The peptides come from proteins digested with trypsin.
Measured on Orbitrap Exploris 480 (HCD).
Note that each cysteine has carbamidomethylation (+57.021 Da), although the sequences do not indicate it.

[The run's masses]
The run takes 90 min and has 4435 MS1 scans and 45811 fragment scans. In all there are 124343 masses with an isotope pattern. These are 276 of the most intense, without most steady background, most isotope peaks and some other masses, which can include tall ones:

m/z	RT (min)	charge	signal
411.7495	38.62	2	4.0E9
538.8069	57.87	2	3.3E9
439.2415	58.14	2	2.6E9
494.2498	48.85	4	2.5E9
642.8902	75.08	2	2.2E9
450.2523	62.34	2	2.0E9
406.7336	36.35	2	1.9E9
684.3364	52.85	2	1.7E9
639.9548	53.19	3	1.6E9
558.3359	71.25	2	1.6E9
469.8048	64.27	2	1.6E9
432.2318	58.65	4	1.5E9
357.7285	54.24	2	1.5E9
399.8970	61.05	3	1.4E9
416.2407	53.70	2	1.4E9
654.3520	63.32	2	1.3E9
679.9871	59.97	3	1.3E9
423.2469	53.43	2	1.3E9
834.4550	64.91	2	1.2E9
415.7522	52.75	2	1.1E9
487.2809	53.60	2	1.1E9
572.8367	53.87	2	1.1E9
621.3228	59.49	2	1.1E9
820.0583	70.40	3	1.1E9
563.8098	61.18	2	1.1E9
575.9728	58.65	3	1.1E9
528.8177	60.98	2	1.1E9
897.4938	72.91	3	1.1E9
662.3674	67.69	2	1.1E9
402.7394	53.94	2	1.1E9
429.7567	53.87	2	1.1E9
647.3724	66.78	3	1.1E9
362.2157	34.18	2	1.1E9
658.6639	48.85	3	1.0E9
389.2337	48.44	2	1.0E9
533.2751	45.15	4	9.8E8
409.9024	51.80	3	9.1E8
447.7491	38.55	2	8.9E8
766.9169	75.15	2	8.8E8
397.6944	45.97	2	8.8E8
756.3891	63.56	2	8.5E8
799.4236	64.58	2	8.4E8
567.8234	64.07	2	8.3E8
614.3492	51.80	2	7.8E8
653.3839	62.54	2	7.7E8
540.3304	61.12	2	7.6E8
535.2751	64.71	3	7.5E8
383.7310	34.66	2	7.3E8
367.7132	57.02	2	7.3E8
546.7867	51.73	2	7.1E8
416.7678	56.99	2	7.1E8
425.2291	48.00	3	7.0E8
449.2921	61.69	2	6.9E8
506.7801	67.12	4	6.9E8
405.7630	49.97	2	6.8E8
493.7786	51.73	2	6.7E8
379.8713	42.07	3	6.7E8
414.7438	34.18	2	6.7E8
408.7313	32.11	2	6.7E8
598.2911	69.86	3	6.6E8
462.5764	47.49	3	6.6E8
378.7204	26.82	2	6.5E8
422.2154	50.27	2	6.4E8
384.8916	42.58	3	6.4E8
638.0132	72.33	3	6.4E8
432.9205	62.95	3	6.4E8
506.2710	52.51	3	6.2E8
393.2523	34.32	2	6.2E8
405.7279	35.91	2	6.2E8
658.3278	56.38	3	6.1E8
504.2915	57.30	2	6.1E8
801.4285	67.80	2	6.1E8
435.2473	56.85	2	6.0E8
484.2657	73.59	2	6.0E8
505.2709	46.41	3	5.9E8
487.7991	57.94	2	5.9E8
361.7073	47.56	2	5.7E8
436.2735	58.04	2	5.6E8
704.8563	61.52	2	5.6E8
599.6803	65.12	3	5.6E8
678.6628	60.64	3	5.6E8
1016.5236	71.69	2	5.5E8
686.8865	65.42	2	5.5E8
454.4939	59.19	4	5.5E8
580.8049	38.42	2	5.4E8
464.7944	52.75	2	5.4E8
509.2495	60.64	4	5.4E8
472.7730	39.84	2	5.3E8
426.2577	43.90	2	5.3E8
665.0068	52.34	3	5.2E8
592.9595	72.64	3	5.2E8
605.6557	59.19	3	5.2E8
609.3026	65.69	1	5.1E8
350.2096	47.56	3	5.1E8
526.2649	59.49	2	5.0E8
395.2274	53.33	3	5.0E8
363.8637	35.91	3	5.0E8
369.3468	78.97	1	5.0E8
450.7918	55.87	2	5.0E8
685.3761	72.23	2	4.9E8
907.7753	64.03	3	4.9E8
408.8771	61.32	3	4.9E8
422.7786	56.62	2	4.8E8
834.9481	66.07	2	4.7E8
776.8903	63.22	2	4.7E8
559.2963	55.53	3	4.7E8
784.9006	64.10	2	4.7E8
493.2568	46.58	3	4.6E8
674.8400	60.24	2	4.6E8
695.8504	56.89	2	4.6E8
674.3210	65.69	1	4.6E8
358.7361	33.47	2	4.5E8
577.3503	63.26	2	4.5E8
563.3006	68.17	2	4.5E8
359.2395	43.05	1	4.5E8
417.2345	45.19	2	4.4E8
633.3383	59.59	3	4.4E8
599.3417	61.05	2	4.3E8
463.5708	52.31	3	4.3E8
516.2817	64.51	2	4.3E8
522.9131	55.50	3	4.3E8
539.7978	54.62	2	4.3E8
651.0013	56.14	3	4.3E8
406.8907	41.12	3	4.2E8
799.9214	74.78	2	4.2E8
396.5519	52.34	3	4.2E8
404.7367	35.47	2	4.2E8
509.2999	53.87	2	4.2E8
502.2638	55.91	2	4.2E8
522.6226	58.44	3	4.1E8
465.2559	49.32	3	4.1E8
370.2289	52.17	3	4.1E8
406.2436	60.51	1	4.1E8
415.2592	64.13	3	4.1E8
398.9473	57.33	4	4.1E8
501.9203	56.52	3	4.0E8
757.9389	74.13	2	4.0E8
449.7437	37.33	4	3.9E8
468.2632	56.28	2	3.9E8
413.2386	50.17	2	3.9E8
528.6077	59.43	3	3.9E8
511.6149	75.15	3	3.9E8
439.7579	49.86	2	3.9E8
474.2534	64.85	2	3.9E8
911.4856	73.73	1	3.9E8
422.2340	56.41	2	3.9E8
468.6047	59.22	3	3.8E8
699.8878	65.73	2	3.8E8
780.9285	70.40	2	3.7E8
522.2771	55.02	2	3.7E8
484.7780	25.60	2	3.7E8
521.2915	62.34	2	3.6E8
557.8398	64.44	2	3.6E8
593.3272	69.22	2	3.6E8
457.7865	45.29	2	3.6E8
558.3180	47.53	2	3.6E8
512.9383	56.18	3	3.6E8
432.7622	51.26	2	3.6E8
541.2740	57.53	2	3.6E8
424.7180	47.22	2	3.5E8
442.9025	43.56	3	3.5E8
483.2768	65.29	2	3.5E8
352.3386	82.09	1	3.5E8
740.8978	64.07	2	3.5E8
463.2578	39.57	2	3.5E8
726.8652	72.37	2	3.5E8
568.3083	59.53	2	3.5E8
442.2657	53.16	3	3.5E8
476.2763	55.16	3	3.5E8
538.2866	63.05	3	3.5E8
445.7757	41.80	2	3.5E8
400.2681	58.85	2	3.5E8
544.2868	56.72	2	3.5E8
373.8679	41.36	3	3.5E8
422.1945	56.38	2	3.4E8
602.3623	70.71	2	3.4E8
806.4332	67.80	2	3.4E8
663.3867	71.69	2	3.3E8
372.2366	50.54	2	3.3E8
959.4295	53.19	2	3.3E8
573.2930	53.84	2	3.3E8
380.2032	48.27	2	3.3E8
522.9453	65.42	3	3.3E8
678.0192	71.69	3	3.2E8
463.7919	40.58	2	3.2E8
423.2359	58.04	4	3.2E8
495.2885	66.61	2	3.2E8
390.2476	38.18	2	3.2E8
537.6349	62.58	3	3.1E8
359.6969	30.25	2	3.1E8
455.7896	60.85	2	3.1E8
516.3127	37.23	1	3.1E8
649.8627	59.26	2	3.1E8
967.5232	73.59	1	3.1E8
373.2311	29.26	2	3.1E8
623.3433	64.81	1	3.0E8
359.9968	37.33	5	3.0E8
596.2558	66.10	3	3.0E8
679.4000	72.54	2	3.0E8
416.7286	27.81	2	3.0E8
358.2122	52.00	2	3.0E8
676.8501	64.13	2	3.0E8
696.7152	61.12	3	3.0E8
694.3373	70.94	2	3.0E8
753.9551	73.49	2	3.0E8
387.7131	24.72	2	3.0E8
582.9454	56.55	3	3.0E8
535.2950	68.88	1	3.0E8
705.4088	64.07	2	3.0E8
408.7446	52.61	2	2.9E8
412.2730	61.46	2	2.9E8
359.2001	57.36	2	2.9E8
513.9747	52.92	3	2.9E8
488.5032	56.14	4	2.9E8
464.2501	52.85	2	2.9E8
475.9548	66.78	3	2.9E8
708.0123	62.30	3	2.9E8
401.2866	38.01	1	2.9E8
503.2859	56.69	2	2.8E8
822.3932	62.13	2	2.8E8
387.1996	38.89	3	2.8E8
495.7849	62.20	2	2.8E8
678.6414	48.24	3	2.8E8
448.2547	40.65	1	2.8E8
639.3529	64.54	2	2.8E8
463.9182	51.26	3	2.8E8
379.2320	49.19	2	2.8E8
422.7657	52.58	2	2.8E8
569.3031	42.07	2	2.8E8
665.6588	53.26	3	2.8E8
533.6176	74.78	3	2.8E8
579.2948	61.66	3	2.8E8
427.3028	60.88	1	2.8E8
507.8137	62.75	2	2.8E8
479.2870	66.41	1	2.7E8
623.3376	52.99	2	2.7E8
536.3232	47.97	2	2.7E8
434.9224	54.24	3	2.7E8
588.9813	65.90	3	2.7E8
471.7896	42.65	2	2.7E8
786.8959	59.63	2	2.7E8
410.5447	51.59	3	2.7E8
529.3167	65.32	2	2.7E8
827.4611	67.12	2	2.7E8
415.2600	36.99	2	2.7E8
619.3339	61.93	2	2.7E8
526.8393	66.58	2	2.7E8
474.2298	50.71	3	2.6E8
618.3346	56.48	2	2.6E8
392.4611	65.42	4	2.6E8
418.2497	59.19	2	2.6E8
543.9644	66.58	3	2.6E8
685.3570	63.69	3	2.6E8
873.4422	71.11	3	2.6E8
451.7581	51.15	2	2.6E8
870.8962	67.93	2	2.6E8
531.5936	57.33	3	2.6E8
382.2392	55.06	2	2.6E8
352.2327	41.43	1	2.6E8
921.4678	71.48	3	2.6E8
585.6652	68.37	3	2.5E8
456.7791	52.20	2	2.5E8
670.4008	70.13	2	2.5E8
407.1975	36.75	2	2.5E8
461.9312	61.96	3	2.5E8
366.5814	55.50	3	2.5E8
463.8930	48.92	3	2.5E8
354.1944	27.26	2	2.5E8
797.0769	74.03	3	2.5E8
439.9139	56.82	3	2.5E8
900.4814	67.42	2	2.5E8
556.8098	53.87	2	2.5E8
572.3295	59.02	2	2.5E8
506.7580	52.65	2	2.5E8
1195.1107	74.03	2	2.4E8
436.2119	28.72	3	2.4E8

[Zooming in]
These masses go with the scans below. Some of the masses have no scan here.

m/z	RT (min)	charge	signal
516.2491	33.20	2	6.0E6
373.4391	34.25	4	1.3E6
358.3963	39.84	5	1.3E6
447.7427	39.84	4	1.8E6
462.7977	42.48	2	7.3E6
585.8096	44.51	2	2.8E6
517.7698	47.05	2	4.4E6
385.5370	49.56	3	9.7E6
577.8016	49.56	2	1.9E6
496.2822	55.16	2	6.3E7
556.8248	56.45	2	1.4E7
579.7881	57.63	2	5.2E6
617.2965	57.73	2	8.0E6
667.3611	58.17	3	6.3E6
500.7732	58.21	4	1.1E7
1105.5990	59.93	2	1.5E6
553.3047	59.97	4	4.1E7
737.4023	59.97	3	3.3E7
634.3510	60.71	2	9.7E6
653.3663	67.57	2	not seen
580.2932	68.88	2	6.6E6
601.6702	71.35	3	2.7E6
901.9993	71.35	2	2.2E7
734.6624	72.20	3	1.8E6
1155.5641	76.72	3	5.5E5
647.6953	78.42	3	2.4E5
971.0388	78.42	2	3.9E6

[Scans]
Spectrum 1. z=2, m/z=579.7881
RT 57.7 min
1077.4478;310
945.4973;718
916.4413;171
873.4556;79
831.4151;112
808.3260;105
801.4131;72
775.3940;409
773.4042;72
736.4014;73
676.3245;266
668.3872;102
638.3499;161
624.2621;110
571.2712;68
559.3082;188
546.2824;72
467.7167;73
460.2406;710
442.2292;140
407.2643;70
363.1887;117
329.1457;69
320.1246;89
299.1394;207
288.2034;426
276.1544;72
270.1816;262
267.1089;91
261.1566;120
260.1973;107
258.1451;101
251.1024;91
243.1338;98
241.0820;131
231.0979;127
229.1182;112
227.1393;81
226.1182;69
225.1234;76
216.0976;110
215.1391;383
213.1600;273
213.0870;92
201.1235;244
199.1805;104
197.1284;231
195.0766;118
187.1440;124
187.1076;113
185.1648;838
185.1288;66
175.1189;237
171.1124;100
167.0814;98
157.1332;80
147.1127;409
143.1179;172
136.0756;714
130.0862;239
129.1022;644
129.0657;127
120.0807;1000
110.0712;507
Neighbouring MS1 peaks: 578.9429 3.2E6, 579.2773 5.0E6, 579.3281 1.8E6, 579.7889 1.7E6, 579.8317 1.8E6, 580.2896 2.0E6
Assignments:
| m/z | ion |
|---|---|
| 129.1022 | y1-H2O |
| 130.0862 | y1-NH3 |
| 136.0756 | Y immonium |
| 147.1127 | y1 |
| 215.1391 | a2 |
| 225.1234 | b2-H2O |
| 243.1338 | b2 |
| 260.1973 | y2 |
| 571.2712 | precursor-NH3(2+) |
| 638.3499 | y5 |
| 801.4131 | y6 |
| 916.4413 | y7 |
Proposed peptide: EIDYTNYLK (0.85)
Probable co-eluting peptide: LVGIVTDGDLR (2+, m/z 579.33): y1 175.1189, b2 213.1600, b3 270.1816, y2 288.2034, y6 676.3245, y7 775.3940, y9 945.4973

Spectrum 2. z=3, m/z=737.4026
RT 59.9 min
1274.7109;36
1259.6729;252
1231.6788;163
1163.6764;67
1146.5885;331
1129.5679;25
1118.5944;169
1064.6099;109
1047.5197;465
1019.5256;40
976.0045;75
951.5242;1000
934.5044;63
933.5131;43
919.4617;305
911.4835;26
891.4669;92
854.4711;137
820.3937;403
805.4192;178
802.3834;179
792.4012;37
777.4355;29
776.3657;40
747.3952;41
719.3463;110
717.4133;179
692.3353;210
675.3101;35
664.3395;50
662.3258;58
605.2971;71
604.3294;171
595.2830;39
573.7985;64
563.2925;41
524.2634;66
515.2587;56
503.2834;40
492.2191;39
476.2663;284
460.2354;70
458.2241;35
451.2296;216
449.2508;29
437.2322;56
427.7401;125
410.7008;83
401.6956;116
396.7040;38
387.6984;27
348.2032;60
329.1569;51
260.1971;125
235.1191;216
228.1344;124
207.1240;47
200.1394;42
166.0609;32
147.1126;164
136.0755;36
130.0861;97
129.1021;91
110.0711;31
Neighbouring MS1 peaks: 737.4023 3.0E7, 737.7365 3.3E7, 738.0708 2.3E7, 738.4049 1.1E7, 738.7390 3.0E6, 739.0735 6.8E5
Assignments:
| m/z | ion |
|---|---|
| 110.0711 | H immonium |
| 129.1021 | y1-H2O |
| 130.0861 | y1-NH3 |
| 136.0755 | Y immonium |
| 147.1126 | y1 |
| 200.1394 | int VQ-CO |
| 207.1240 | int PH-CO |
| 228.1344 | int VQ |
| 235.1191 | int PH |
| 260.1971 | y2 |
| 329.1569 | b3 |
| 348.2032 | int IPH |
| 401.6956 | b8-H2O(2+) |
| 410.7008 | b8(2+) |
| 427.7401 | y7(2+) |
| 449.2508 | int PHIT |
| 451.2296 | b9-H2O(2+) |
| 458.2241 | int ITNE |
| 460.2354 | b9(2+) |
| 476.2663 | y8(2+) |
| 492.2191 | b4 |
| 503.2834 | y4 |
| 515.2587 | b10-H2O(2+) |
| 524.2634 | b10(2+) |
| 563.2925 | int PHITN |
| 573.7985 | b11(2+) |
| 604.3294 | y5 |
| 662.3258 | b6 |
| 692.3353 | int PHITNE |
| 717.4133 | y6 |
| 719.3463 | b7 |
| 747.3952 | b14(2+) |
| 792.4012 | a8 |
| 802.3834 | b8-H2O |
| 820.3937 | b8 |
| 854.4711 | y7 |
| 891.4669 | a9 |
| 911.4835 | b17(2+) |
| 919.4617 | b9 |
| 933.5131 | y8-H2O |
| 934.5044 | y8-NH3 |
| 951.5242 | y8 |
| 976.0045 | b18(2+) |
| 1019.5256 | a10 |
| 1047.5197 | b10 |
| 1064.6099 | y9 |
| 1118.5944 | a11 |
| 1129.5679 | b11-NH3 |
| 1146.5885 | b11 |
| 1163.6764 | y10 |
| 1231.6788 | a12 |
| 1259.6729 | b12 |
| 1274.7109 | y11-NH3 |
Proposed peptide: RGDYLGGTVQVIPHITNEIK (0.99)

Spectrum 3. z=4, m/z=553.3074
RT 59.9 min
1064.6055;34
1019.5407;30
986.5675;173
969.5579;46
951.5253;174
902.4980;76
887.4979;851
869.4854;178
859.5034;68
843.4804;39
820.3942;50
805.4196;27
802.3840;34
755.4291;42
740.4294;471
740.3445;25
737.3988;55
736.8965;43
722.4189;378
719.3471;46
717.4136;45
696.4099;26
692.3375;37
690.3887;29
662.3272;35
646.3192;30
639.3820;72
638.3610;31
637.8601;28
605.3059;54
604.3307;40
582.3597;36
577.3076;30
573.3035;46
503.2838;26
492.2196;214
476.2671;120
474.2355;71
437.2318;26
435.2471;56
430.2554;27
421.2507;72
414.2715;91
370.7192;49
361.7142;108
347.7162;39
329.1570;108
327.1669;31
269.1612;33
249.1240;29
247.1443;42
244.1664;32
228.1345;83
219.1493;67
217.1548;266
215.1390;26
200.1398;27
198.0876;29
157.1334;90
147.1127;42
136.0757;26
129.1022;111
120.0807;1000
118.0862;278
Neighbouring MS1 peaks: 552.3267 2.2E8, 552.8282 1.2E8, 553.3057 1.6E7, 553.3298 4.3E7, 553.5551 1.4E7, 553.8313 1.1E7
The same neutral mass as scan 2, in a different charge state and at about the same time. The peaks in common include scan 2's b8, y1, y4, y5, y6, y8, y8(2+) and y9.
Assignments:
| m/z | ion |
|---|---|
| 129.1022 | y1-H2O |
| 136.0757 | Y immonium |
| 147.1127 | y1 |
| 329.1570 | b3 |
| 476.2671 | y8(2+) |
| 492.2196 | b4 |
| 503.2838 | y4 |
| 577.3076 | a5 |
| 604.3307 | y5 |
| 605.3059 | b5 |
| 637.8601 | y11-NH3(2+) |
| 638.3610 | y11-NH3(2+) iso1 |
| 662.3272 | b6 |
| 717.4136 | y6 |
| 719.3471 | b7 |
| 737.3988 | precursor(3+) |
| 802.3840 | b8-H2O |
| 820.3942 | b8 |
| 951.5253 | y8 |
| 1064.6055 | y9 |
Proposed peptide: RGDYLGGTVQVIPHITNEIK (0.90)

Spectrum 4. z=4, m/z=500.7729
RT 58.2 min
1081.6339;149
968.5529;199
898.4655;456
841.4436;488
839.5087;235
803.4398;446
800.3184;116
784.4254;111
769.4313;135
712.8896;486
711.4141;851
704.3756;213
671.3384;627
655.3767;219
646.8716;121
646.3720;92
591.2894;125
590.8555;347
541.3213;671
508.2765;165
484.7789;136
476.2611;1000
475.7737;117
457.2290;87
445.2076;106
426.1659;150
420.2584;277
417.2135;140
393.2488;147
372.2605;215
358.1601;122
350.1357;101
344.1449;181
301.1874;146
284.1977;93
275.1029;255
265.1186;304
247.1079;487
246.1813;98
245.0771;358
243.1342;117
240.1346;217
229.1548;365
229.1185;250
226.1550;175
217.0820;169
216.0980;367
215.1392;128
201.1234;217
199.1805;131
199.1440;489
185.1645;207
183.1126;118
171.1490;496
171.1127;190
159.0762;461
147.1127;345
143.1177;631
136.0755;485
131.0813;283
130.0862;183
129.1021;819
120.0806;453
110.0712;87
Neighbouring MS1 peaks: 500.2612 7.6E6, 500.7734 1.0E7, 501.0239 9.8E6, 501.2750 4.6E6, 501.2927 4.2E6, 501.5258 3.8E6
Assignments:
| m/z | ion |
|---|---|
| 129.1021 | y1-H2O |
| 130.0862 | y1-NH3 |
| 136.0755 | Y immonium |
| 147.1127 | y1 |
| 265.1186 | a2 |
| 275.1029 | b2-H2O |
| 284.1977 | int GLI |
| 344.1449 | int DEV |
| 350.1357 | b3 |
| 358.1601 | int IDE |
| 372.2605 | y3 |
| 420.2584 | y7(2+) |
| 445.2076 | b4-H2O |
| 457.2290 | int IDEV |
| 475.7737 | y8-H2O(2+) |
| 476.2611 | y8-NH3(2+) |
| 484.7789 | y8(2+) |
| 541.3213 | y9(2+) |
| 590.8555 | y10(2+) |
| 646.3720 | y11-H2O(2+) |
| 646.8716 | y11-H2O(2+) iso1 |
| 655.3767 | y11(2+) |
| 704.3756 | y12-NH3(2+) |
| 711.4141 | y6 |
| 712.8896 | y12(2+) |
| 769.4313 | y13(2+) |
| 839.5087 | y7 |
| 968.5529 | y8 |
| 1081.6339 | y9 |
Proposed peptide: EYGLIDEVLEKPNQPKK (0.99)

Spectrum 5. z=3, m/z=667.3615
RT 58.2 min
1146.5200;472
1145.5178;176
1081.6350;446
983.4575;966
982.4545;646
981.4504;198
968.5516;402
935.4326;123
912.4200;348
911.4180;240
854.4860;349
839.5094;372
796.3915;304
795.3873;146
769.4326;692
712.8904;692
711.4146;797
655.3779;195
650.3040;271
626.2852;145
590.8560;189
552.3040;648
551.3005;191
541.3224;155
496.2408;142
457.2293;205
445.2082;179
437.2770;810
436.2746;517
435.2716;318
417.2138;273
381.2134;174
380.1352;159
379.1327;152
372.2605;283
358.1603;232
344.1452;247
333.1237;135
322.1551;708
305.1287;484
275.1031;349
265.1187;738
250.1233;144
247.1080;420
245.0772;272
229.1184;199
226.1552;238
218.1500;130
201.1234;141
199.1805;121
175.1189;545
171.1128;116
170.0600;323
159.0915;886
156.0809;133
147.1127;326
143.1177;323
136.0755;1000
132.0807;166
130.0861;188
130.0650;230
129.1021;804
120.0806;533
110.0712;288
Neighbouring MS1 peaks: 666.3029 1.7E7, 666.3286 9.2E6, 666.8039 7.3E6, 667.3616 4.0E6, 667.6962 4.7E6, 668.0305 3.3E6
The same neutral mass as scan 4, at another charge and at about the same time. Recurring here: that scan's y7, y8, y9, y9(2+), y10(2+), y11(2+), y12(2+) and y13(2+).
Assignments:
| m/z | ion |
|---|---|
| 129.1021 | y1-H2O |
| 130.0861 | y1-NH3 |
| 136.0755 | Y immonium |
| 147.1127 | y1 |
| 265.1187 | a2 |
| 275.1031 | b2-H2O |
| 344.1452 | int DEV |
| 358.1603 | int IDE |
| 372.2605 | y3 |
| 445.2082 | b4-H2O |
| 457.2293 | int IDEV |
| 541.3224 | y9(2+) |
| 590.8560 | y10(2+) |
| 655.3779 | y11(2+) |
| 711.4146 | y6 |
| 712.8904 | y12(2+) |
| 769.4326 | y13(2+) |
| 839.5094 | y7 |
| 854.4860 | y15(2+) |
| 968.5516 | y8 |
| 1081.6350 | y9 |
Proposed peptide: EYGLIDEVLEKPNQPKK (0.99)
Probable co-eluting peptide: WYADGLEDYAK (2+, m/z 665.80): y2 218.1500, y3 381.2134, y4 496.2408, y7 795.3873, y9 981.4504

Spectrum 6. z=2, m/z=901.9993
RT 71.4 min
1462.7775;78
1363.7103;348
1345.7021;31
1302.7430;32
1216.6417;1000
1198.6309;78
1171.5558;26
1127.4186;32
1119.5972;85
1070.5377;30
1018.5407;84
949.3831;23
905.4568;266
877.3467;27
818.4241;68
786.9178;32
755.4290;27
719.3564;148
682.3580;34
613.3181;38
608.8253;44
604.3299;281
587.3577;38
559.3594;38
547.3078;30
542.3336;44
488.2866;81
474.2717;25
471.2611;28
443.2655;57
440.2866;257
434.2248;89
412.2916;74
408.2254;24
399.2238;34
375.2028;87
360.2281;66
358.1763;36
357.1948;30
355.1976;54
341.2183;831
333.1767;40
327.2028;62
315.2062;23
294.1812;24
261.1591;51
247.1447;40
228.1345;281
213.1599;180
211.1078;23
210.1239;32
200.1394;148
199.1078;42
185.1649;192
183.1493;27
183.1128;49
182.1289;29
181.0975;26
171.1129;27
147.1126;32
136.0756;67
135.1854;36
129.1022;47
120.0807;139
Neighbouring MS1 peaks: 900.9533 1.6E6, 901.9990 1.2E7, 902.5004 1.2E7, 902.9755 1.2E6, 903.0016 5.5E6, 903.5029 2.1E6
Assignments:
| m/z | ion |
|---|---|
| 120.0807 | F immonium |
| 129.1022 | y1-H2O |
| 147.1126 | y1 |
| 171.1129 | int GL |
| 181.0975 | int PT-H2O |
| 185.1649 | a2 |
| 199.1078 | int PT |
| 200.1394 | int VQ-CO |
| 213.1599 | b2 |
| 228.1345 | int VQ |
| 247.1447 | int VF |
| 327.2028 | int VQV |
| 333.1767 | y3 |
| 341.2183 | b3 |
| 375.2028 | int QVF |
| 399.2238 | int PTIS |
| 412.2916 | a4 |
| 434.2248 | y4 |
| 440.2866 | b4 |
| 474.2717 | int VQVF |
| 547.3078 | y5 |
| 559.3594 | a5 |
| 587.3577 | b5 |
| 604.3299 | y6 |
| 608.8253 | y12(2+) |
| 613.3181 | int PTISVD |
| 682.3580 | y13(2+) |
| 719.3564 | y7 |
| 786.9178 | y15-H2O(2+) |
| 818.4241 | y8 |
| 905.4568 | y9 |
| 1018.5407 | y10 |
| 1119.5972 | y11 |
| 1198.6309 | y12-H2O |
| 1216.6417 | y12 |
| 1345.7021 | y13-H2O |
| 1363.7103 | y13 |
| 1462.7775 | y14 |
Proposed peptide: LVQVFPTISVDGLTGEK (0.99)

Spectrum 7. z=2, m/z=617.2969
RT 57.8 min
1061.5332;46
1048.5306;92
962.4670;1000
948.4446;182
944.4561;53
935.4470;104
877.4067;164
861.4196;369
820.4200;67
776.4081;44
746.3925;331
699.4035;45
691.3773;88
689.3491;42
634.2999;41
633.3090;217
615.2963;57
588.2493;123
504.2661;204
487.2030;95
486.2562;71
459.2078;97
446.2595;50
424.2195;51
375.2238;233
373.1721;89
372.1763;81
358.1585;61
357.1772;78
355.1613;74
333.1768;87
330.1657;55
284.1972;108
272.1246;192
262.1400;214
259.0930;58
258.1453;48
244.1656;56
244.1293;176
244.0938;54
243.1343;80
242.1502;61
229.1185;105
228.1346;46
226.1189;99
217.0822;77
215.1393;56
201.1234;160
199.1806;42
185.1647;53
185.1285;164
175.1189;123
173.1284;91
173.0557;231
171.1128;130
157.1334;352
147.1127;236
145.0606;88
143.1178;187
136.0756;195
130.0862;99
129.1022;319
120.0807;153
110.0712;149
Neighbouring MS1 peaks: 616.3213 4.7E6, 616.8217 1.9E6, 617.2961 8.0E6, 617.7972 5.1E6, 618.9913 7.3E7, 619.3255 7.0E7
Assignments:
| m/z | ion |
|---|---|
| 129.1022 | y1-H2O |
| 130.0862 | y1-NH3 |
| 145.0606 | a2 |
| 147.1127 | y1 |
| 173.0557 | b2 |
| 173.1284 | int VT-CO |
| 201.1234 | int VT |
| 215.1393 | int LE-CO |
| 217.0822 | int TD |
| 229.1185 | int DL |
| 243.1343 | int LE |
| 244.1293 | a3 |
| 258.1453 | int GVT |
| 259.0930 | int EE |
| 262.1400 | y2 |
| 272.1246 | b3 |
| 330.1657 | int TDL |
| 355.1613 | b4-H2O |
| 358.1585 | int DLE |
| 372.1763 | int LEE |
| 373.1721 | b4 |
| 375.2238 | y3 |
| 459.2078 | int TDLE |
| 486.2562 | y4-H2O |
| 487.2030 | int DLEE |
| 504.2661 | y4 |
| 615.2963 | y5-H2O |
| 633.3090 | y5 |
| 746.3925 | y6 |
| 861.4196 | y7 |
| 944.4561 | y8-H2O |
| 962.4670 | y8 |
| 1061.5332 | y9 |
Proposed peptide: DGVTDLEELDK (0.99)

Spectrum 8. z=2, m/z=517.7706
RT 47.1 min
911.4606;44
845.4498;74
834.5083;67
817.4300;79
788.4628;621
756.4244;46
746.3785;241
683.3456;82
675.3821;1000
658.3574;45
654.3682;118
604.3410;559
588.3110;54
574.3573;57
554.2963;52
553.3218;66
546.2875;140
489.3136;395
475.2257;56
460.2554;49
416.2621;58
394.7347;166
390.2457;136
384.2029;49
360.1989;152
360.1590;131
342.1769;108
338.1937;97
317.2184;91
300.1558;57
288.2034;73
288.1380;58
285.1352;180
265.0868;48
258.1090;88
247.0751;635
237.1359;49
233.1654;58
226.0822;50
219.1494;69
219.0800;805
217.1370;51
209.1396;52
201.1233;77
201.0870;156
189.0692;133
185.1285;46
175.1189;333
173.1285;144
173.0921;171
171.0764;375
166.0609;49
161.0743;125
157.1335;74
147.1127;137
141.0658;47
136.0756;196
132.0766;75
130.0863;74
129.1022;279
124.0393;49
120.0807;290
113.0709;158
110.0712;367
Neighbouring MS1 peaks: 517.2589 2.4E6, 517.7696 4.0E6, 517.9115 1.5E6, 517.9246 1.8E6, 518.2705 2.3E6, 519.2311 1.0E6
Assignments:
| m/z | ion |
|---|---|
| 157.1335 | int LA-CO |
| 175.1189 | y1 |
| 185.1285 | int LA |
| 219.0800 | a2 |
| 247.0751 | b2 |
| 300.1558 | int LAD |
| 338.1937 | y6(2+) |
| 360.1590 | b3 |
| 390.2457 | y3 |
| 394.7347 | y7(2+) |
| 460.2554 | y8(2+) |
| 489.3136 | y4 |
| 604.3410 | y5 |
| 658.3574 | y6-NH3 |
| 675.3821 | y6 |
| 788.4628 | y7 |
Proposed peptide: DMLADVSKR (0.99)
Probable co-eluting peptide: GMVASLDGQR (2+, m/z 517.26): b2 189.0692, b3 288.1380, y3 360.1989, y4 475.2257, y5 588.3110, y7 746.3785, y8 845.4498

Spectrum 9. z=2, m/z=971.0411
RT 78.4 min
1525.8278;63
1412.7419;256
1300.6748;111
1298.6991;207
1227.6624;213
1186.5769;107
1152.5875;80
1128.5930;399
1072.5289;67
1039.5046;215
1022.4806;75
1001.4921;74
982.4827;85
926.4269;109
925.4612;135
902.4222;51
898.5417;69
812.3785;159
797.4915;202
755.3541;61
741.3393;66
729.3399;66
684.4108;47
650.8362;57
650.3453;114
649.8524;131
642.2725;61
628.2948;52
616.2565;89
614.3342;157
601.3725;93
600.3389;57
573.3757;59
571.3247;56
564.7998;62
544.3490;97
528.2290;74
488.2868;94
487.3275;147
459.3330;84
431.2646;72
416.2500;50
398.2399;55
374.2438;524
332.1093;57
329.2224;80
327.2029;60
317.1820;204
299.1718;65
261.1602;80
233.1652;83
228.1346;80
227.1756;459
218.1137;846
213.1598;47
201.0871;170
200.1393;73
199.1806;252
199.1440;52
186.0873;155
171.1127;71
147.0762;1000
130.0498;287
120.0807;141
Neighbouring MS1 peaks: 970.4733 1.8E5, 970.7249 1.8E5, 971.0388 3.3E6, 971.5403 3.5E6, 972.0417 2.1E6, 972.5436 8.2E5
Assignments:
| m/z | ion |
|---|---|
| 120.0807 | F immonium |
| 130.0498 | y1-NH3 |
| 147.0762 | y1 |
| 171.1127 | int LG |
| 186.0873 | int AN |
| 199.1440 | int VV |
| 199.1806 | a2 |
| 200.1393 | int NL-CO |
| 201.0871 | y2-NH3 |
| 213.1598 | int LV |
| 218.1137 | y2 |
| 227.1756 | b2 |
| 228.1346 | int NL |
| 233.1652 | int IF-CO |
| 261.1602 | int IF |
| 299.1718 | y3-H2O |
| 317.1820 | y3 |
| 327.2029 | int NLV |
| 332.1093 | int TDD |
| 374.2438 | b3 |
| 398.2399 | y4-H2O |
| 416.2500 | y4 |
| 431.2646 | int IFLG |
| 459.3330 | a4 |
| 487.3275 | b4 |
| 528.2290 | int PVTDD |
| 544.3490 | b5 |
| 573.3757 | a6 |
| 601.3725 | b6 |
| 797.4915 | b8 |
| 898.5417 | b9 |
| 1128.5930 | b11 |
| 1227.6624 | b12 |
| 1298.6991 | b13 |
| 1412.7419 | b14 |
| 1525.8278 | b15 |
Proposed peptide: IIFLGGPVTDDVANLVVAQ (0.99)

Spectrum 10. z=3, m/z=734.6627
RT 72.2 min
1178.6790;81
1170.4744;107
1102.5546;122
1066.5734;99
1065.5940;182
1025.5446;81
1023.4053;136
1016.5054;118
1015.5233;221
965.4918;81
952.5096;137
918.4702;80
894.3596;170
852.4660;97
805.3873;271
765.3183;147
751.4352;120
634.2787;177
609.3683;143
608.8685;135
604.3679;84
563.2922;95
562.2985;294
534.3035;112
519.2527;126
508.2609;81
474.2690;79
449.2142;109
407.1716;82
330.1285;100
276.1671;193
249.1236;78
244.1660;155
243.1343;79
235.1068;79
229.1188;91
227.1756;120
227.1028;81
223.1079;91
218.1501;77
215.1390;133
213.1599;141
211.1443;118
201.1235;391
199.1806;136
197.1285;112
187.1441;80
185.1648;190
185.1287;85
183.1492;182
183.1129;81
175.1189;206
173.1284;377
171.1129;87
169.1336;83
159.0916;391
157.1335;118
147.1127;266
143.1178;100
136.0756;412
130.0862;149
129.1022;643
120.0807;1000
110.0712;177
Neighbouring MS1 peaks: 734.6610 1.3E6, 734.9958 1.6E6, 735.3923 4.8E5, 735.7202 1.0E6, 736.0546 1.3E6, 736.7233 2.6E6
Assignments:
| m/z | ion |
|---|---|
| 120.0807 | F immonium |
| 173.1284 | a2 |
| 175.1189 | y1 |
| 183.1129 | b2-H2O |
| 201.1235 | b2 |
| 276.1671 | y2 |
| 519.2527 | y4 |
| 634.2787 | y5 |
| 765.3183 | y6 |
| 894.3596 | y7 |
| 1023.4053 | y8 |
| 1170.4744 | y9 |
Proposed peptide: SLIECLNTTFEEMDQDTR (0.99)

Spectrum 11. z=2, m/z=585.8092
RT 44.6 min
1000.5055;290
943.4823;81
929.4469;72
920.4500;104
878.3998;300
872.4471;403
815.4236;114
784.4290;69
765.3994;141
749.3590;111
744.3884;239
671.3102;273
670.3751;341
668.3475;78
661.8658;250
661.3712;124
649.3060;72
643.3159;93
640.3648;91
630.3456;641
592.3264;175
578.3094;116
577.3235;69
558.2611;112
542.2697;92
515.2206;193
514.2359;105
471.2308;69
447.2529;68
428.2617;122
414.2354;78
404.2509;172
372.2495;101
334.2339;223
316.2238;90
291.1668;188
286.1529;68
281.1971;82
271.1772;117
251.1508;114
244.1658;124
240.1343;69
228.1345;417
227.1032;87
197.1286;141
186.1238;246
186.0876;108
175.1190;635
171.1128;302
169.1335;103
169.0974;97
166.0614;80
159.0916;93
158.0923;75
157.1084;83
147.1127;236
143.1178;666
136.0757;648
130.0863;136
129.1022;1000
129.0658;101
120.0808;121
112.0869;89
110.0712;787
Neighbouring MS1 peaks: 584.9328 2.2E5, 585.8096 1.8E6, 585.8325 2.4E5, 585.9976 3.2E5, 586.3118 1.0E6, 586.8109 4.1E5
Assignments:
| m/z | ion |
|---|---|
| 129.1022 | y1-H2O |
| 130.0863 | y1-NH3 |
| 143.1178 | a2 |
| 147.1127 | y1 |
| 171.1128 | b2 |
| 186.0876 | int GAG |
| 228.1345 | b3 |
| 291.1668 | y3 |
| 404.2509 | y4 |
| 630.3456 | y6 |
| 744.3884 | y7 |
| 749.3590 | b9-H2O |
| 815.4236 | y8 |
| 872.4471 | y9 |
| 920.4500 | b11-NH3 |
| 943.4823 | y10 |
| 1000.5055 | y11 |
Proposed peptide: GLGAGANPEIGSK (0.99)

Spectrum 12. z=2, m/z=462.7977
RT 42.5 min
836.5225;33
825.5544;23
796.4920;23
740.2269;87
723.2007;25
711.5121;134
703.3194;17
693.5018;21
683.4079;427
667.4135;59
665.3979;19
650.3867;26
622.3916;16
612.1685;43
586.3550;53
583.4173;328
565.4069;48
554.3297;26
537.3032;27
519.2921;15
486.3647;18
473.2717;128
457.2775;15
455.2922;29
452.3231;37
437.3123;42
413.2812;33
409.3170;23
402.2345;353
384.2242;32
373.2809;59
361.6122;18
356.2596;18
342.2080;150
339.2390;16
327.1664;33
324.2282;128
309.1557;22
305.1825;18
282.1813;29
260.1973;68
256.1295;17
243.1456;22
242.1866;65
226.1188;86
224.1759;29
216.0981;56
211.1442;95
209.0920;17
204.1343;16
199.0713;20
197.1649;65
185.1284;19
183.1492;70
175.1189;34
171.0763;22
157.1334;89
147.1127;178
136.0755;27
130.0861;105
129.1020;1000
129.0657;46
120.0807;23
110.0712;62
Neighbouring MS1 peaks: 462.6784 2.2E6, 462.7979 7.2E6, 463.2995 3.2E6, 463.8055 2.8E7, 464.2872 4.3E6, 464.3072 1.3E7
Assignments:
| m/z | ion |
|---|---|
| 129.1020 | y1-H2O |
| 130.0861 | y1-NH3 |
| 147.1127 | y1 |
| 224.1759 | b2-H2O |
| 226.1188 | int APG |
| 242.1866 | b2 |
| 256.1295 | int PGT |
| 282.1813 | int PLA |
| 305.1825 | y3 |
| 324.2282 | int IPL |
| 327.1664 | int APGT |
| 339.2390 | b3 |
| 342.2080 | y7(2+) |
| 384.2242 | y4-H2O |
| 402.2345 | y4 |
| 452.3231 | b4 |
| 473.2717 | y5 |
| 537.3032 | int PLAPGT |
| 586.3550 | y6 |
| 665.3979 | y7-H2O |
| 683.4079 | y7 |
| 796.4920 | y8 |
Proposed peptide: KIPLAPGTK (0.99)

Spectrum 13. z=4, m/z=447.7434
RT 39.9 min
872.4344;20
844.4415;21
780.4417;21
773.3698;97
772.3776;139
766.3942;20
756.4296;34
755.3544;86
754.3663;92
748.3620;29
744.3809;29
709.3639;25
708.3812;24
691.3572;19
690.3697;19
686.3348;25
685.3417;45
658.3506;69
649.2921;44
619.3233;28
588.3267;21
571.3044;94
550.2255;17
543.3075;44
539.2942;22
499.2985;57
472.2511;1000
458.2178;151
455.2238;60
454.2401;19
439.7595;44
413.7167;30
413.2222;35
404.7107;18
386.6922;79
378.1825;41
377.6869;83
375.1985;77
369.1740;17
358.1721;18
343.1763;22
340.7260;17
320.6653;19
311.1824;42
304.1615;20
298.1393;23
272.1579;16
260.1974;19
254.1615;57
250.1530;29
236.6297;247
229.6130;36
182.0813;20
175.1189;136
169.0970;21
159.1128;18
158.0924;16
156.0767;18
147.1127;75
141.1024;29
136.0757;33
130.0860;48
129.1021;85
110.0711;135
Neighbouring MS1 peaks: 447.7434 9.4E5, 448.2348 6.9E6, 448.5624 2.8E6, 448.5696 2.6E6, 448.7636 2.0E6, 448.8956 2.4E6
Assignments:
| m/z | ion |
|---|---|
| 110.0711 | H immonium |
| 158.0924 | y1-NH3 |
| 175.1189 | y1 |
| 250.1530 | y4(2+) |
| 454.2401 | y8(2+) |
| 499.2985 | y4 |
| 539.2942 | b5 |
| 685.3417 | b13-NH3(2+) |
Proposed peptide: AVRPDKDVDGVHPINR (0.60)

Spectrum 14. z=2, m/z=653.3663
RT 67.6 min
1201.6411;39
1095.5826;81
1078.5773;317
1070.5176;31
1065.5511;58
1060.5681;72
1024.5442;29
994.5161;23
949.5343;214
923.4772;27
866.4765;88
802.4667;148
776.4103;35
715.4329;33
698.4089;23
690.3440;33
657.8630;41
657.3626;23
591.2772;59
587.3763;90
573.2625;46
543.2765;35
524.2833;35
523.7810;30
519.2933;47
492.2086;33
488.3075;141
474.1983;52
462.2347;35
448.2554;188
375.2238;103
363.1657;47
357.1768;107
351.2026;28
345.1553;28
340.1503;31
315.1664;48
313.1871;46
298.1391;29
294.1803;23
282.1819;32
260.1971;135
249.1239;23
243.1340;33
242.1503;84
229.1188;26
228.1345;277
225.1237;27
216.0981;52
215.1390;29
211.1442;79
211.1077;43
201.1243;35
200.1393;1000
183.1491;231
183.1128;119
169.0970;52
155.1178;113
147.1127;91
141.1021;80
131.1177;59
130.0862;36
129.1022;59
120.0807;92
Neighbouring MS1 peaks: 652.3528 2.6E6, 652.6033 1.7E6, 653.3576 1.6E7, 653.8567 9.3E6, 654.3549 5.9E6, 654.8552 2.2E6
Assignments:
| m/z | ion |
|---|---|
| 120.0807 | F immonium |
| 129.1022 | y1-H2O |
| 130.0862 | y1-NH3 |
| 147.1127 | y1 |
| 183.1491 | a2 |
| 211.1442 | b2 |
| 282.1819 | b3 |
| 294.1803 | y2 |
| 345.1553 | int FNT-H2O |
| 351.2026 | b4-H2O |
| 363.1657 | int FNT |
| 519.2933 | b6-H2O |
| 866.4765 | y7 |
| 1024.5442 | y9 |
| 1095.5826 | y10 |
Proposed peptide: PIASAPFNTLFK (0.55)

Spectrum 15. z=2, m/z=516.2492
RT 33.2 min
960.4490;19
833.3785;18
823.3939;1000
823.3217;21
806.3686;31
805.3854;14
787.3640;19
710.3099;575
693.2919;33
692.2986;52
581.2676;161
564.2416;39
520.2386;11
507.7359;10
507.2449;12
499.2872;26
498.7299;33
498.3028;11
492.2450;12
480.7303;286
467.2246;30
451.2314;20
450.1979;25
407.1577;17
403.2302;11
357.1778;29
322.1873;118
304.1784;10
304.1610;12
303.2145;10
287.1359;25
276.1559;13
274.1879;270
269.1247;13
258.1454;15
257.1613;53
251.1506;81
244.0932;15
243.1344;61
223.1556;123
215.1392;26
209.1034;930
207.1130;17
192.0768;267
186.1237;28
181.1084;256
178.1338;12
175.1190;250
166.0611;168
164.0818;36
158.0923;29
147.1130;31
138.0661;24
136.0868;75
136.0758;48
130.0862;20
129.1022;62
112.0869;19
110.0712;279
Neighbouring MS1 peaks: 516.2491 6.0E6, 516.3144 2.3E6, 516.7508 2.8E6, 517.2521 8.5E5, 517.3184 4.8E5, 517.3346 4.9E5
Assignments:
| m/z | ion |
|---|---|
| 110.0712 | H immonium |
| 112.0869 | R-NH3 immonium |
| 136.0758 | Y immonium |
| 158.0923 | y1-NH3 |
| 175.1190 | y1 |
| 181.1084 | a2 |
| 209.1034 | b2 |
| 215.1392 | int IE-CO |
| 223.1556 | int HI-CO |
| 243.1344 | int IE |
| 244.0932 | int EN |
| 251.1506 | int HI |
| 287.1359 | y2-NH3 |
| 304.1610 | y2 |
| 304.1784 | b3-H2O |
| 322.1873 | b3 |
| 357.1778 | int IEN |
| 407.1577 | int ENY |
| 450.1979 | y3-NH3 |
| 451.2314 | b4 |
| 467.2246 | y3 |
| 480.7303 | y7(2+) |
| 507.2449 | precursor-H2O(2+) |
| 507.7359 | precursor-NH3(2+) |
| 520.2386 | int IENY |
| 564.2416 | y4-NH3 |
| 581.2676 | y4 |
| 692.2986 | y5-H2O |
| 710.3099 | y5 |
| 805.3854 | y6-H2O |
| 806.3686 | y6-NH3 |
| 823.3939 | y6 |
| 960.4490 | y7 |
Proposed peptide: AHIENYER (0.99)

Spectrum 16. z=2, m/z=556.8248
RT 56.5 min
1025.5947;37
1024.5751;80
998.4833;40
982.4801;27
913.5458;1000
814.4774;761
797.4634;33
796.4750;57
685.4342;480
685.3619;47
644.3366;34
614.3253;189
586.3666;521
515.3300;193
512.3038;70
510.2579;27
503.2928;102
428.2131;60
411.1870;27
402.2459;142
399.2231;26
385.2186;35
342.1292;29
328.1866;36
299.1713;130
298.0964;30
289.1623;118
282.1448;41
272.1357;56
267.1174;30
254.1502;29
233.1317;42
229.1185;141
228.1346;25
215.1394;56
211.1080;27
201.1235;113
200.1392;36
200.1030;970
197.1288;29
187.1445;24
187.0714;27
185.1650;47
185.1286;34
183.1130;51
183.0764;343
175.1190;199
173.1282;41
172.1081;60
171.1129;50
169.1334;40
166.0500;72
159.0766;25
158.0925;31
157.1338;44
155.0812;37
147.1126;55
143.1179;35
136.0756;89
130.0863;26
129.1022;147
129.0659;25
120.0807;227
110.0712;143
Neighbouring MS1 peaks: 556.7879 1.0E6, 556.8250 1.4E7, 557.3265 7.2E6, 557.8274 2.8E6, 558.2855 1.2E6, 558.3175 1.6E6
Assignments:
| m/z | ion |
|---|---|
| 143.1179 | int VA-CO |
| 157.1338 | int AL-CO |
| 158.0925 | y1-NH3 |
| 171.1129 | int VA |
| 172.1081 | a2 |
| 175.1190 | y1 |
| 183.0764 | b2-NH3 |
| 185.1286 | int AL |
| 200.1030 | b2 |
| 200.1392 | int QV-CO |
| 201.1235 | int VE-CO |
| 211.1080 | int VE-H2O |
| 228.1346 | int QV |
| 229.1185 | int VE |
| 272.1357 | y2-NH3 |
| 282.1448 | b3-NH3 |
| 289.1623 | y2 |
| 299.1713 | b3 |
| 328.1866 | int VEV |
| 385.2186 | y3-NH3 |
| 399.2231 | int VEVA |
| 402.2459 | y3 |
| 411.1870 | b4-NH3 |
| 428.2131 | b4 |
| 510.2579 | b5-NH3 |
| 512.3038 | y9-H2O(2+) |
| 515.3300 | y4 |
| 586.3666 | y5 |
| 685.4342 | y6 |
| 796.4750 | y7-H2O |
| 814.4774 | y7 |
| 913.5458 | y8 |
| 1024.5751 | y9-NH3 |
Proposed peptide: AQVEVALLNR (0.99)

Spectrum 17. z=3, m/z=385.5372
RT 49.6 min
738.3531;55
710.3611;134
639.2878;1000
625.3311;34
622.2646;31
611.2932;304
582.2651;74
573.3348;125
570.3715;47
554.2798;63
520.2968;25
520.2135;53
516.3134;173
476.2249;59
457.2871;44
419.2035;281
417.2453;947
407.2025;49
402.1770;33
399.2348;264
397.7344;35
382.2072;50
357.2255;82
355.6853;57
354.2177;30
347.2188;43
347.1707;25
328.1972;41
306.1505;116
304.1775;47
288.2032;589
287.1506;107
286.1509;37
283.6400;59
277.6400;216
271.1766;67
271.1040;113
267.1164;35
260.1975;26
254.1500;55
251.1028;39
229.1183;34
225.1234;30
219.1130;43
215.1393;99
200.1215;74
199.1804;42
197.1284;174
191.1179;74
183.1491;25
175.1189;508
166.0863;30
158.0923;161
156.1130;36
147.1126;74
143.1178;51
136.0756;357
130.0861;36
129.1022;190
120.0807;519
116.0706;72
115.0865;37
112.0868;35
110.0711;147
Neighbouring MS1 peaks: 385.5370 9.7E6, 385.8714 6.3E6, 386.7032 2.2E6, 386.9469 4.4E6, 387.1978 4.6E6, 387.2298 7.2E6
Assignments:
| m/z | ion |
|---|---|
| 112.0868 | R-NH3 immonium |
| 120.0807 | F immonium |
| 136.0756 | Y immonium |
| 158.0923 | y1-NH3 |
| 175.1189 | y1 |
| 200.1215 | y3-H2O(2+) |
| 229.1183 | int VE |
| 271.1766 | y2-NH3 |
| 287.1506 | b2-NH3 |
| 288.2032 | y2 |
| 304.1775 | b2 |
| 399.2348 | y3-H2O |
| 402.1770 | b3-NH3 |
| 417.2453 | y3 |
| 419.2035 | b3 |
| 516.3134 | y4 |
| 573.3348 | y5 |
| 582.2651 | b4 |
| 611.2932 | a5 |
| 622.2646 | b5-NH3 |
| 639.2878 | b5 |
| 710.3611 | a6 |
| 738.3531 | b6 |
Proposed peptide: FRDYGVEIR (0.99)

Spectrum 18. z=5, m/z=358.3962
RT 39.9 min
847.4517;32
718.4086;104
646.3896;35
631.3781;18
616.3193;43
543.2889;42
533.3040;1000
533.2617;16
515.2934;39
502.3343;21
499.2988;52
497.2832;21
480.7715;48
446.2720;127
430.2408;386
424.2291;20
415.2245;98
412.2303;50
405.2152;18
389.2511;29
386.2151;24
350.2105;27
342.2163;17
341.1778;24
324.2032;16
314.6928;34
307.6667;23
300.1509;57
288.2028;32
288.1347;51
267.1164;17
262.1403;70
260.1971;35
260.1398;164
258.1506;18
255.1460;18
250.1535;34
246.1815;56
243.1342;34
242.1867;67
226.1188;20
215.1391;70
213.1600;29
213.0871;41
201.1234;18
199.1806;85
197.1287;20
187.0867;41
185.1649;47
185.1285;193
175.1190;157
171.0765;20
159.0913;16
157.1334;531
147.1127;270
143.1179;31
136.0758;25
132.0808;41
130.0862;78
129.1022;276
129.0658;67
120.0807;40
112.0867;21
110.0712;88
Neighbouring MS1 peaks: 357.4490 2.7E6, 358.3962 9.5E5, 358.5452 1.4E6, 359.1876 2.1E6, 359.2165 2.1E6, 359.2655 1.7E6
Assignments: no assignments
Proposed peptide: not identified

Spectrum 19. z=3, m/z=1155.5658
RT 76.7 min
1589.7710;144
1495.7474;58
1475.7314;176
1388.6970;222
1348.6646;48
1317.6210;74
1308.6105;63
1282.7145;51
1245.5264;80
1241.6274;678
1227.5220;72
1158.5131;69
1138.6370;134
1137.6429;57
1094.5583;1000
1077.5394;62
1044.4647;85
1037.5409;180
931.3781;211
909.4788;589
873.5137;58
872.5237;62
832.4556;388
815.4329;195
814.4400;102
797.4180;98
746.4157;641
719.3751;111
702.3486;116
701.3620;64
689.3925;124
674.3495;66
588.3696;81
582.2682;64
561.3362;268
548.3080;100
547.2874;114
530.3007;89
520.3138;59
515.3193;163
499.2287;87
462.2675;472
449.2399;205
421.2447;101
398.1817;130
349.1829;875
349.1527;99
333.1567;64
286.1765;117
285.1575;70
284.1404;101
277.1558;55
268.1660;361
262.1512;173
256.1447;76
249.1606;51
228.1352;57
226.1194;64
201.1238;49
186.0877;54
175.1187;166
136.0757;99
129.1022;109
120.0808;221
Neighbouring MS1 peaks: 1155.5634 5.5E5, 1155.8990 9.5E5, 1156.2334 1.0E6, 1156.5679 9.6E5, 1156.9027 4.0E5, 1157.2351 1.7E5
Assignments:
| m/z | ion |
|---|---|
| 120.0808 | F immonium |
| 136.0757 | Y immonium |
| 175.1187 | y1 |
| 186.0877 | int GQ |
| 201.1238 | int IS |
| 228.1352 | int NL |
| 249.1606 | int LY-CO |
| 256.1447 | int PW-CO |
| 262.1512 | y2 |
| 268.1660 | b3-H2O |
| 277.1558 | int LY |
| 284.1404 | int PW |
| 285.1575 | int GNL |
| 286.1765 | b3 |
| 333.1567 | int FGQ |
| 349.1527 | int NSF |
| 349.1829 | y3 |
| 398.1817 | int PWN |
| 421.2447 | a4 |
| 449.2399 | b4 |
| 462.2675 | y4 |
| 499.2287 | int PWNT |
| 520.3138 | a5 |
| 530.3007 | b5-H2O |
| 548.3080 | b5 |
| 561.3362 | y5 |
| 689.3925 | y6 |
| 701.3620 | b7-H2O |
| 702.3486 | b7-NH3 |
| 719.3751 | b7 |
| 746.4157 | y7 |
| 814.4400 | b8-H2O |
| 815.4329 | b8-NH3 |
| 832.4556 | b8 |
| 909.4788 | y8 |
| 1037.5409 | y9 |
| 1077.5394 | y10-NH3 |
| 1094.5583 | y10 |
| 1241.6274 | y11 |
| 1308.6105 | y23-NH3(2+) |
| 1388.6970 | y12 |
| 1475.7314 | y13 |
| 1589.7710 | y14 |
Proposed peptide: ATLYVGNLPWNTTSEDLNSFFGQYGQVISSR (0.99)

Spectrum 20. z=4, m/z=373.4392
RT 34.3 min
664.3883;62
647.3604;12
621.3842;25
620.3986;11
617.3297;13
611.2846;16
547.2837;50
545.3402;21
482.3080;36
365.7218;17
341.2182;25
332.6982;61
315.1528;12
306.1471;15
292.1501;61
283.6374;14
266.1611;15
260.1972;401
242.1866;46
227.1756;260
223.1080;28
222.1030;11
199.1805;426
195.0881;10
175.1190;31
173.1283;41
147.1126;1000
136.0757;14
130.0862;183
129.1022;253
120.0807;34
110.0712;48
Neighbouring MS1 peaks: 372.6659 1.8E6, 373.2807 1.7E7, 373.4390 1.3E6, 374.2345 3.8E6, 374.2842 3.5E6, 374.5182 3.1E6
Assignments:
| m/z | ion |
|---|---|
| 110.0712 | H immonium |
| 175.1190 | y1 |
| 242.1866 | a3 |
| 306.1471 | y10(4+) |
| 611.2846 | y10(2+) |
Proposed peptide: IGVSQHEHEEAVR (0.30)

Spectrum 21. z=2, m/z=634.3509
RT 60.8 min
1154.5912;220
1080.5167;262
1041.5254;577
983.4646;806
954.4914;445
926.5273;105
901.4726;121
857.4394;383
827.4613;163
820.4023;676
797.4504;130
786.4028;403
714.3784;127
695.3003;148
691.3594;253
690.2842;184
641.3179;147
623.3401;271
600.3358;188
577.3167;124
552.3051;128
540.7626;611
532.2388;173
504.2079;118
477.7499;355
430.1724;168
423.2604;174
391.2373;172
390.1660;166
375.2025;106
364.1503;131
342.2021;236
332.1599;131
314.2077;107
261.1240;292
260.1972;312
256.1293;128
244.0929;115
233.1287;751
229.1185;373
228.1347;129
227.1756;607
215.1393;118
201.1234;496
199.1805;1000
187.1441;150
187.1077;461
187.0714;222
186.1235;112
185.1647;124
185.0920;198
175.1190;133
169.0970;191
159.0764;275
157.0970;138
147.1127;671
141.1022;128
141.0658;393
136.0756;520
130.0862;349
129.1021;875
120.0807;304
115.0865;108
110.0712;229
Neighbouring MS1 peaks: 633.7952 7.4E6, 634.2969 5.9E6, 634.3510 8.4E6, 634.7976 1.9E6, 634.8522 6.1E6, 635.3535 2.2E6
Assignments:
| m/z | ion |
|---|---|
| 129.1021 | y1-H2O |
| 130.0862 | y1-NH3 |
| 136.0756 | Y immonium |
| 147.1127 | y1 |
| 199.1805 | a2 |
| 227.1756 | b2 |
| 256.1293 | int SPA |
| 260.1972 | y2 |
| 314.2077 | b3 |
| 332.1599 | int PAY |
| 364.1503 | int YAE |
| 423.2604 | y3 |
| 477.7499 | y8(2+) |
| 532.2388 | int PAYAE |
| 552.3051 | y4 |
| 623.3401 | y5 |
| 695.3003 | int PAYAEY |
| 786.4028 | y6 |
| 857.4394 | y7 |
| 954.4914 | y8 |
| 1041.5254 | y9 |
Proposed peptide: ILSPAYAEYLK (0.99)

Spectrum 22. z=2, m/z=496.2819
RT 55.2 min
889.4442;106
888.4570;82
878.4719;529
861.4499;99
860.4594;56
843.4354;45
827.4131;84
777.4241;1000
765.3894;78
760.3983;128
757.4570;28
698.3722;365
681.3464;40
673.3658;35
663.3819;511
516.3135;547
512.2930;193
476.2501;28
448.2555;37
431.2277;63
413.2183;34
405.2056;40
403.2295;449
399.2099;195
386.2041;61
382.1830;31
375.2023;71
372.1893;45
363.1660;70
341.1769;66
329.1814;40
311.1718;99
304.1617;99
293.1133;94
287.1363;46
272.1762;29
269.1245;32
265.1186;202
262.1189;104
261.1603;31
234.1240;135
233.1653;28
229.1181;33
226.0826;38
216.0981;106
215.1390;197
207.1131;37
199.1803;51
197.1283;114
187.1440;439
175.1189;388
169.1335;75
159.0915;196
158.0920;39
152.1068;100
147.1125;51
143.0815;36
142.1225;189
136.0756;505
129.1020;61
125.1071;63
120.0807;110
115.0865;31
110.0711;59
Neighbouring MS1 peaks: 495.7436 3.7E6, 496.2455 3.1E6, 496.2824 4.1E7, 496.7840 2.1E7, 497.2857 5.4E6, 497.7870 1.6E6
Assignments:
| m/z | ion |
|---|---|
| 120.0807 | F immonium |
| 158.0920 | y1-NH3 |
| 175.1189 | y1 |
| 187.1440 | a2 |
| 197.1283 | b2-H2O |
| 215.1390 | b2 |
| 216.0981 | int TN |
| 229.1181 | int VE |
| 233.1653 | int FI-CO |
| 234.1240 | int NF-CO |
| 261.1603 | int FI |
| 262.1189 | int NF |
| 287.1363 | y2-NH3 |
| 304.1617 | y2 |
| 311.1718 | b3-H2O |
| 329.1814 | b3 |
| 363.1660 | int TNF |
| 375.2023 | int NFI |
| 386.2041 | y3-NH3 |
| 403.2295 | y3 |
| 431.2277 | y7-NH3(2+) |
| 448.2555 | a4 |
| 476.2501 | b4 |
| 516.3135 | y4 |
| 663.3819 | y5 |
| 760.3983 | y6-NH3 |
| 777.4241 | y6 |
| 860.4594 | y7-H2O |
| 861.4499 | y7-NH3 |
| 878.4719 | y7 |
Proposed peptide: LTNFIVER (0.99)

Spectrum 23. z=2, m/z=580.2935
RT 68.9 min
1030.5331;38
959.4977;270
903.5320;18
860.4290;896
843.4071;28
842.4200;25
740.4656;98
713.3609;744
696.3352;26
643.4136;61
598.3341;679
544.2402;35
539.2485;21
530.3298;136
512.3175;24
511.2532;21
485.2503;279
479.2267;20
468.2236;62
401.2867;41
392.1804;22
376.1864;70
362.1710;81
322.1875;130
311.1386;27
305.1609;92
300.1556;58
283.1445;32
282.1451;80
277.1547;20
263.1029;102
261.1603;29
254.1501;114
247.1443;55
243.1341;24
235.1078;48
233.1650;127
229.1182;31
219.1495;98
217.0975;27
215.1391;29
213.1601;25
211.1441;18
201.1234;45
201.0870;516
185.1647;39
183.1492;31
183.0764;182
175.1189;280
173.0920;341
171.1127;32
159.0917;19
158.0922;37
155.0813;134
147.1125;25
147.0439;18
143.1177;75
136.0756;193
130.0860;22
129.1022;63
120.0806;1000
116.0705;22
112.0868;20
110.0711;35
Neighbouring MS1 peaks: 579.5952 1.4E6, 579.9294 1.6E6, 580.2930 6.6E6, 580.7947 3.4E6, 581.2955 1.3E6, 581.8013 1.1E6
Assignments:
| m/z | ion |
|---|---|
| 112.0868 | R-NH3 immonium |
| 120.0806 | F immonium |
| 136.0756 | Y immonium |
| 143.1177 | int AV-CO |
| 158.0922 | y1-NH3 |
| 171.1127 | int AV |
| 173.0920 | a2 |
| 175.1189 | y1 |
| 183.0764 | b2-H2O |
| 201.0870 | b2 |
| 201.1234 | int DL-CO |
| 219.1495 | int VF-CO |
| 229.1182 | int DL |
| 235.1078 | int FD-CO |
| 247.1443 | int VF |
| 263.1029 | int FD |
| 277.1547 | int LY |
| 282.1451 | b3-H2O |
| 283.1445 | int YF-CO |
| 300.1556 | b3 |
| 305.1609 | y2-NH3 |
| 311.1386 | int YF |
| 322.1875 | y2 |
| 362.1710 | int VFD |
| 376.1864 | int FDL |
| 392.1804 | int DLY |
| 468.2236 | y3-NH3 |
| 485.2503 | y3 |
| 539.2485 | int FDLY |
| 544.2402 | b5-H2O |
| 598.3341 | y4 |
| 696.3352 | y5-NH3 |
| 713.3609 | y5 |
| 842.4200 | y6-H2O |
| 843.4071 | y6-NH3 |
| 860.4290 | y6 |
| 959.4977 | y7 |
| 1030.5331 | y8 |
Proposed peptide: EAVFDLYFR (0.99)

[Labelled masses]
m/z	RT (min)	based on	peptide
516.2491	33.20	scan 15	AHIENYER
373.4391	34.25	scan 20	IGVSQHEHEEAVR (only a guess)
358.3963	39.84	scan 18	unlabelled
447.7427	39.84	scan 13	AVRPDKDVDGVHPINR (uncertain)
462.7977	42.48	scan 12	KIPLAPGTK
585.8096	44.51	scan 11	GLGAGANPEIGSK
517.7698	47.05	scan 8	DMLADVSKR
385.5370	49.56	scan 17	FRDYGVEIR
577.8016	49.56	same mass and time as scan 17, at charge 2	FRDYGVEIR
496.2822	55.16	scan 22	LTNFIVER
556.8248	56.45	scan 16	AQVEVALLNR
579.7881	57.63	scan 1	EIDYTNYLK
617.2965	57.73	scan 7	DGVTDLEELDK
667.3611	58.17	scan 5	EYGLIDEVLEKPNQPKK
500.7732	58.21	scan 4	EYGLIDEVLEKPNQPKK
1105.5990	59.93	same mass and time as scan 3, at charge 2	RGDYLGGTVQVIPHITNEIK
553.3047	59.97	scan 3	RGDYLGGTVQVIPHITNEIK
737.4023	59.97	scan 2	RGDYLGGTVQVIPHITNEIK
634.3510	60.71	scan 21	ILSPAYAEYLK
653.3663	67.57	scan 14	PIASAPFNTLFK (uncertain)
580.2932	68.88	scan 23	EAVFDLYFR
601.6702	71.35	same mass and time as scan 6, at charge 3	LVQVFPTISVDGLTGEK
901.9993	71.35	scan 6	LVQVFPTISVDGLTGEK
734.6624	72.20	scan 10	SLIECLNTTFEEMDQDTR
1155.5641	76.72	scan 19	ATLYVGNLPWNTTSEDLNSFFGQYGQVISSR
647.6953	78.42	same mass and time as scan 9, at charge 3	IIFLGGPVTDDVANLVVAQ
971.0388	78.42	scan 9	IIFLGGPVTDDVANLVVAQ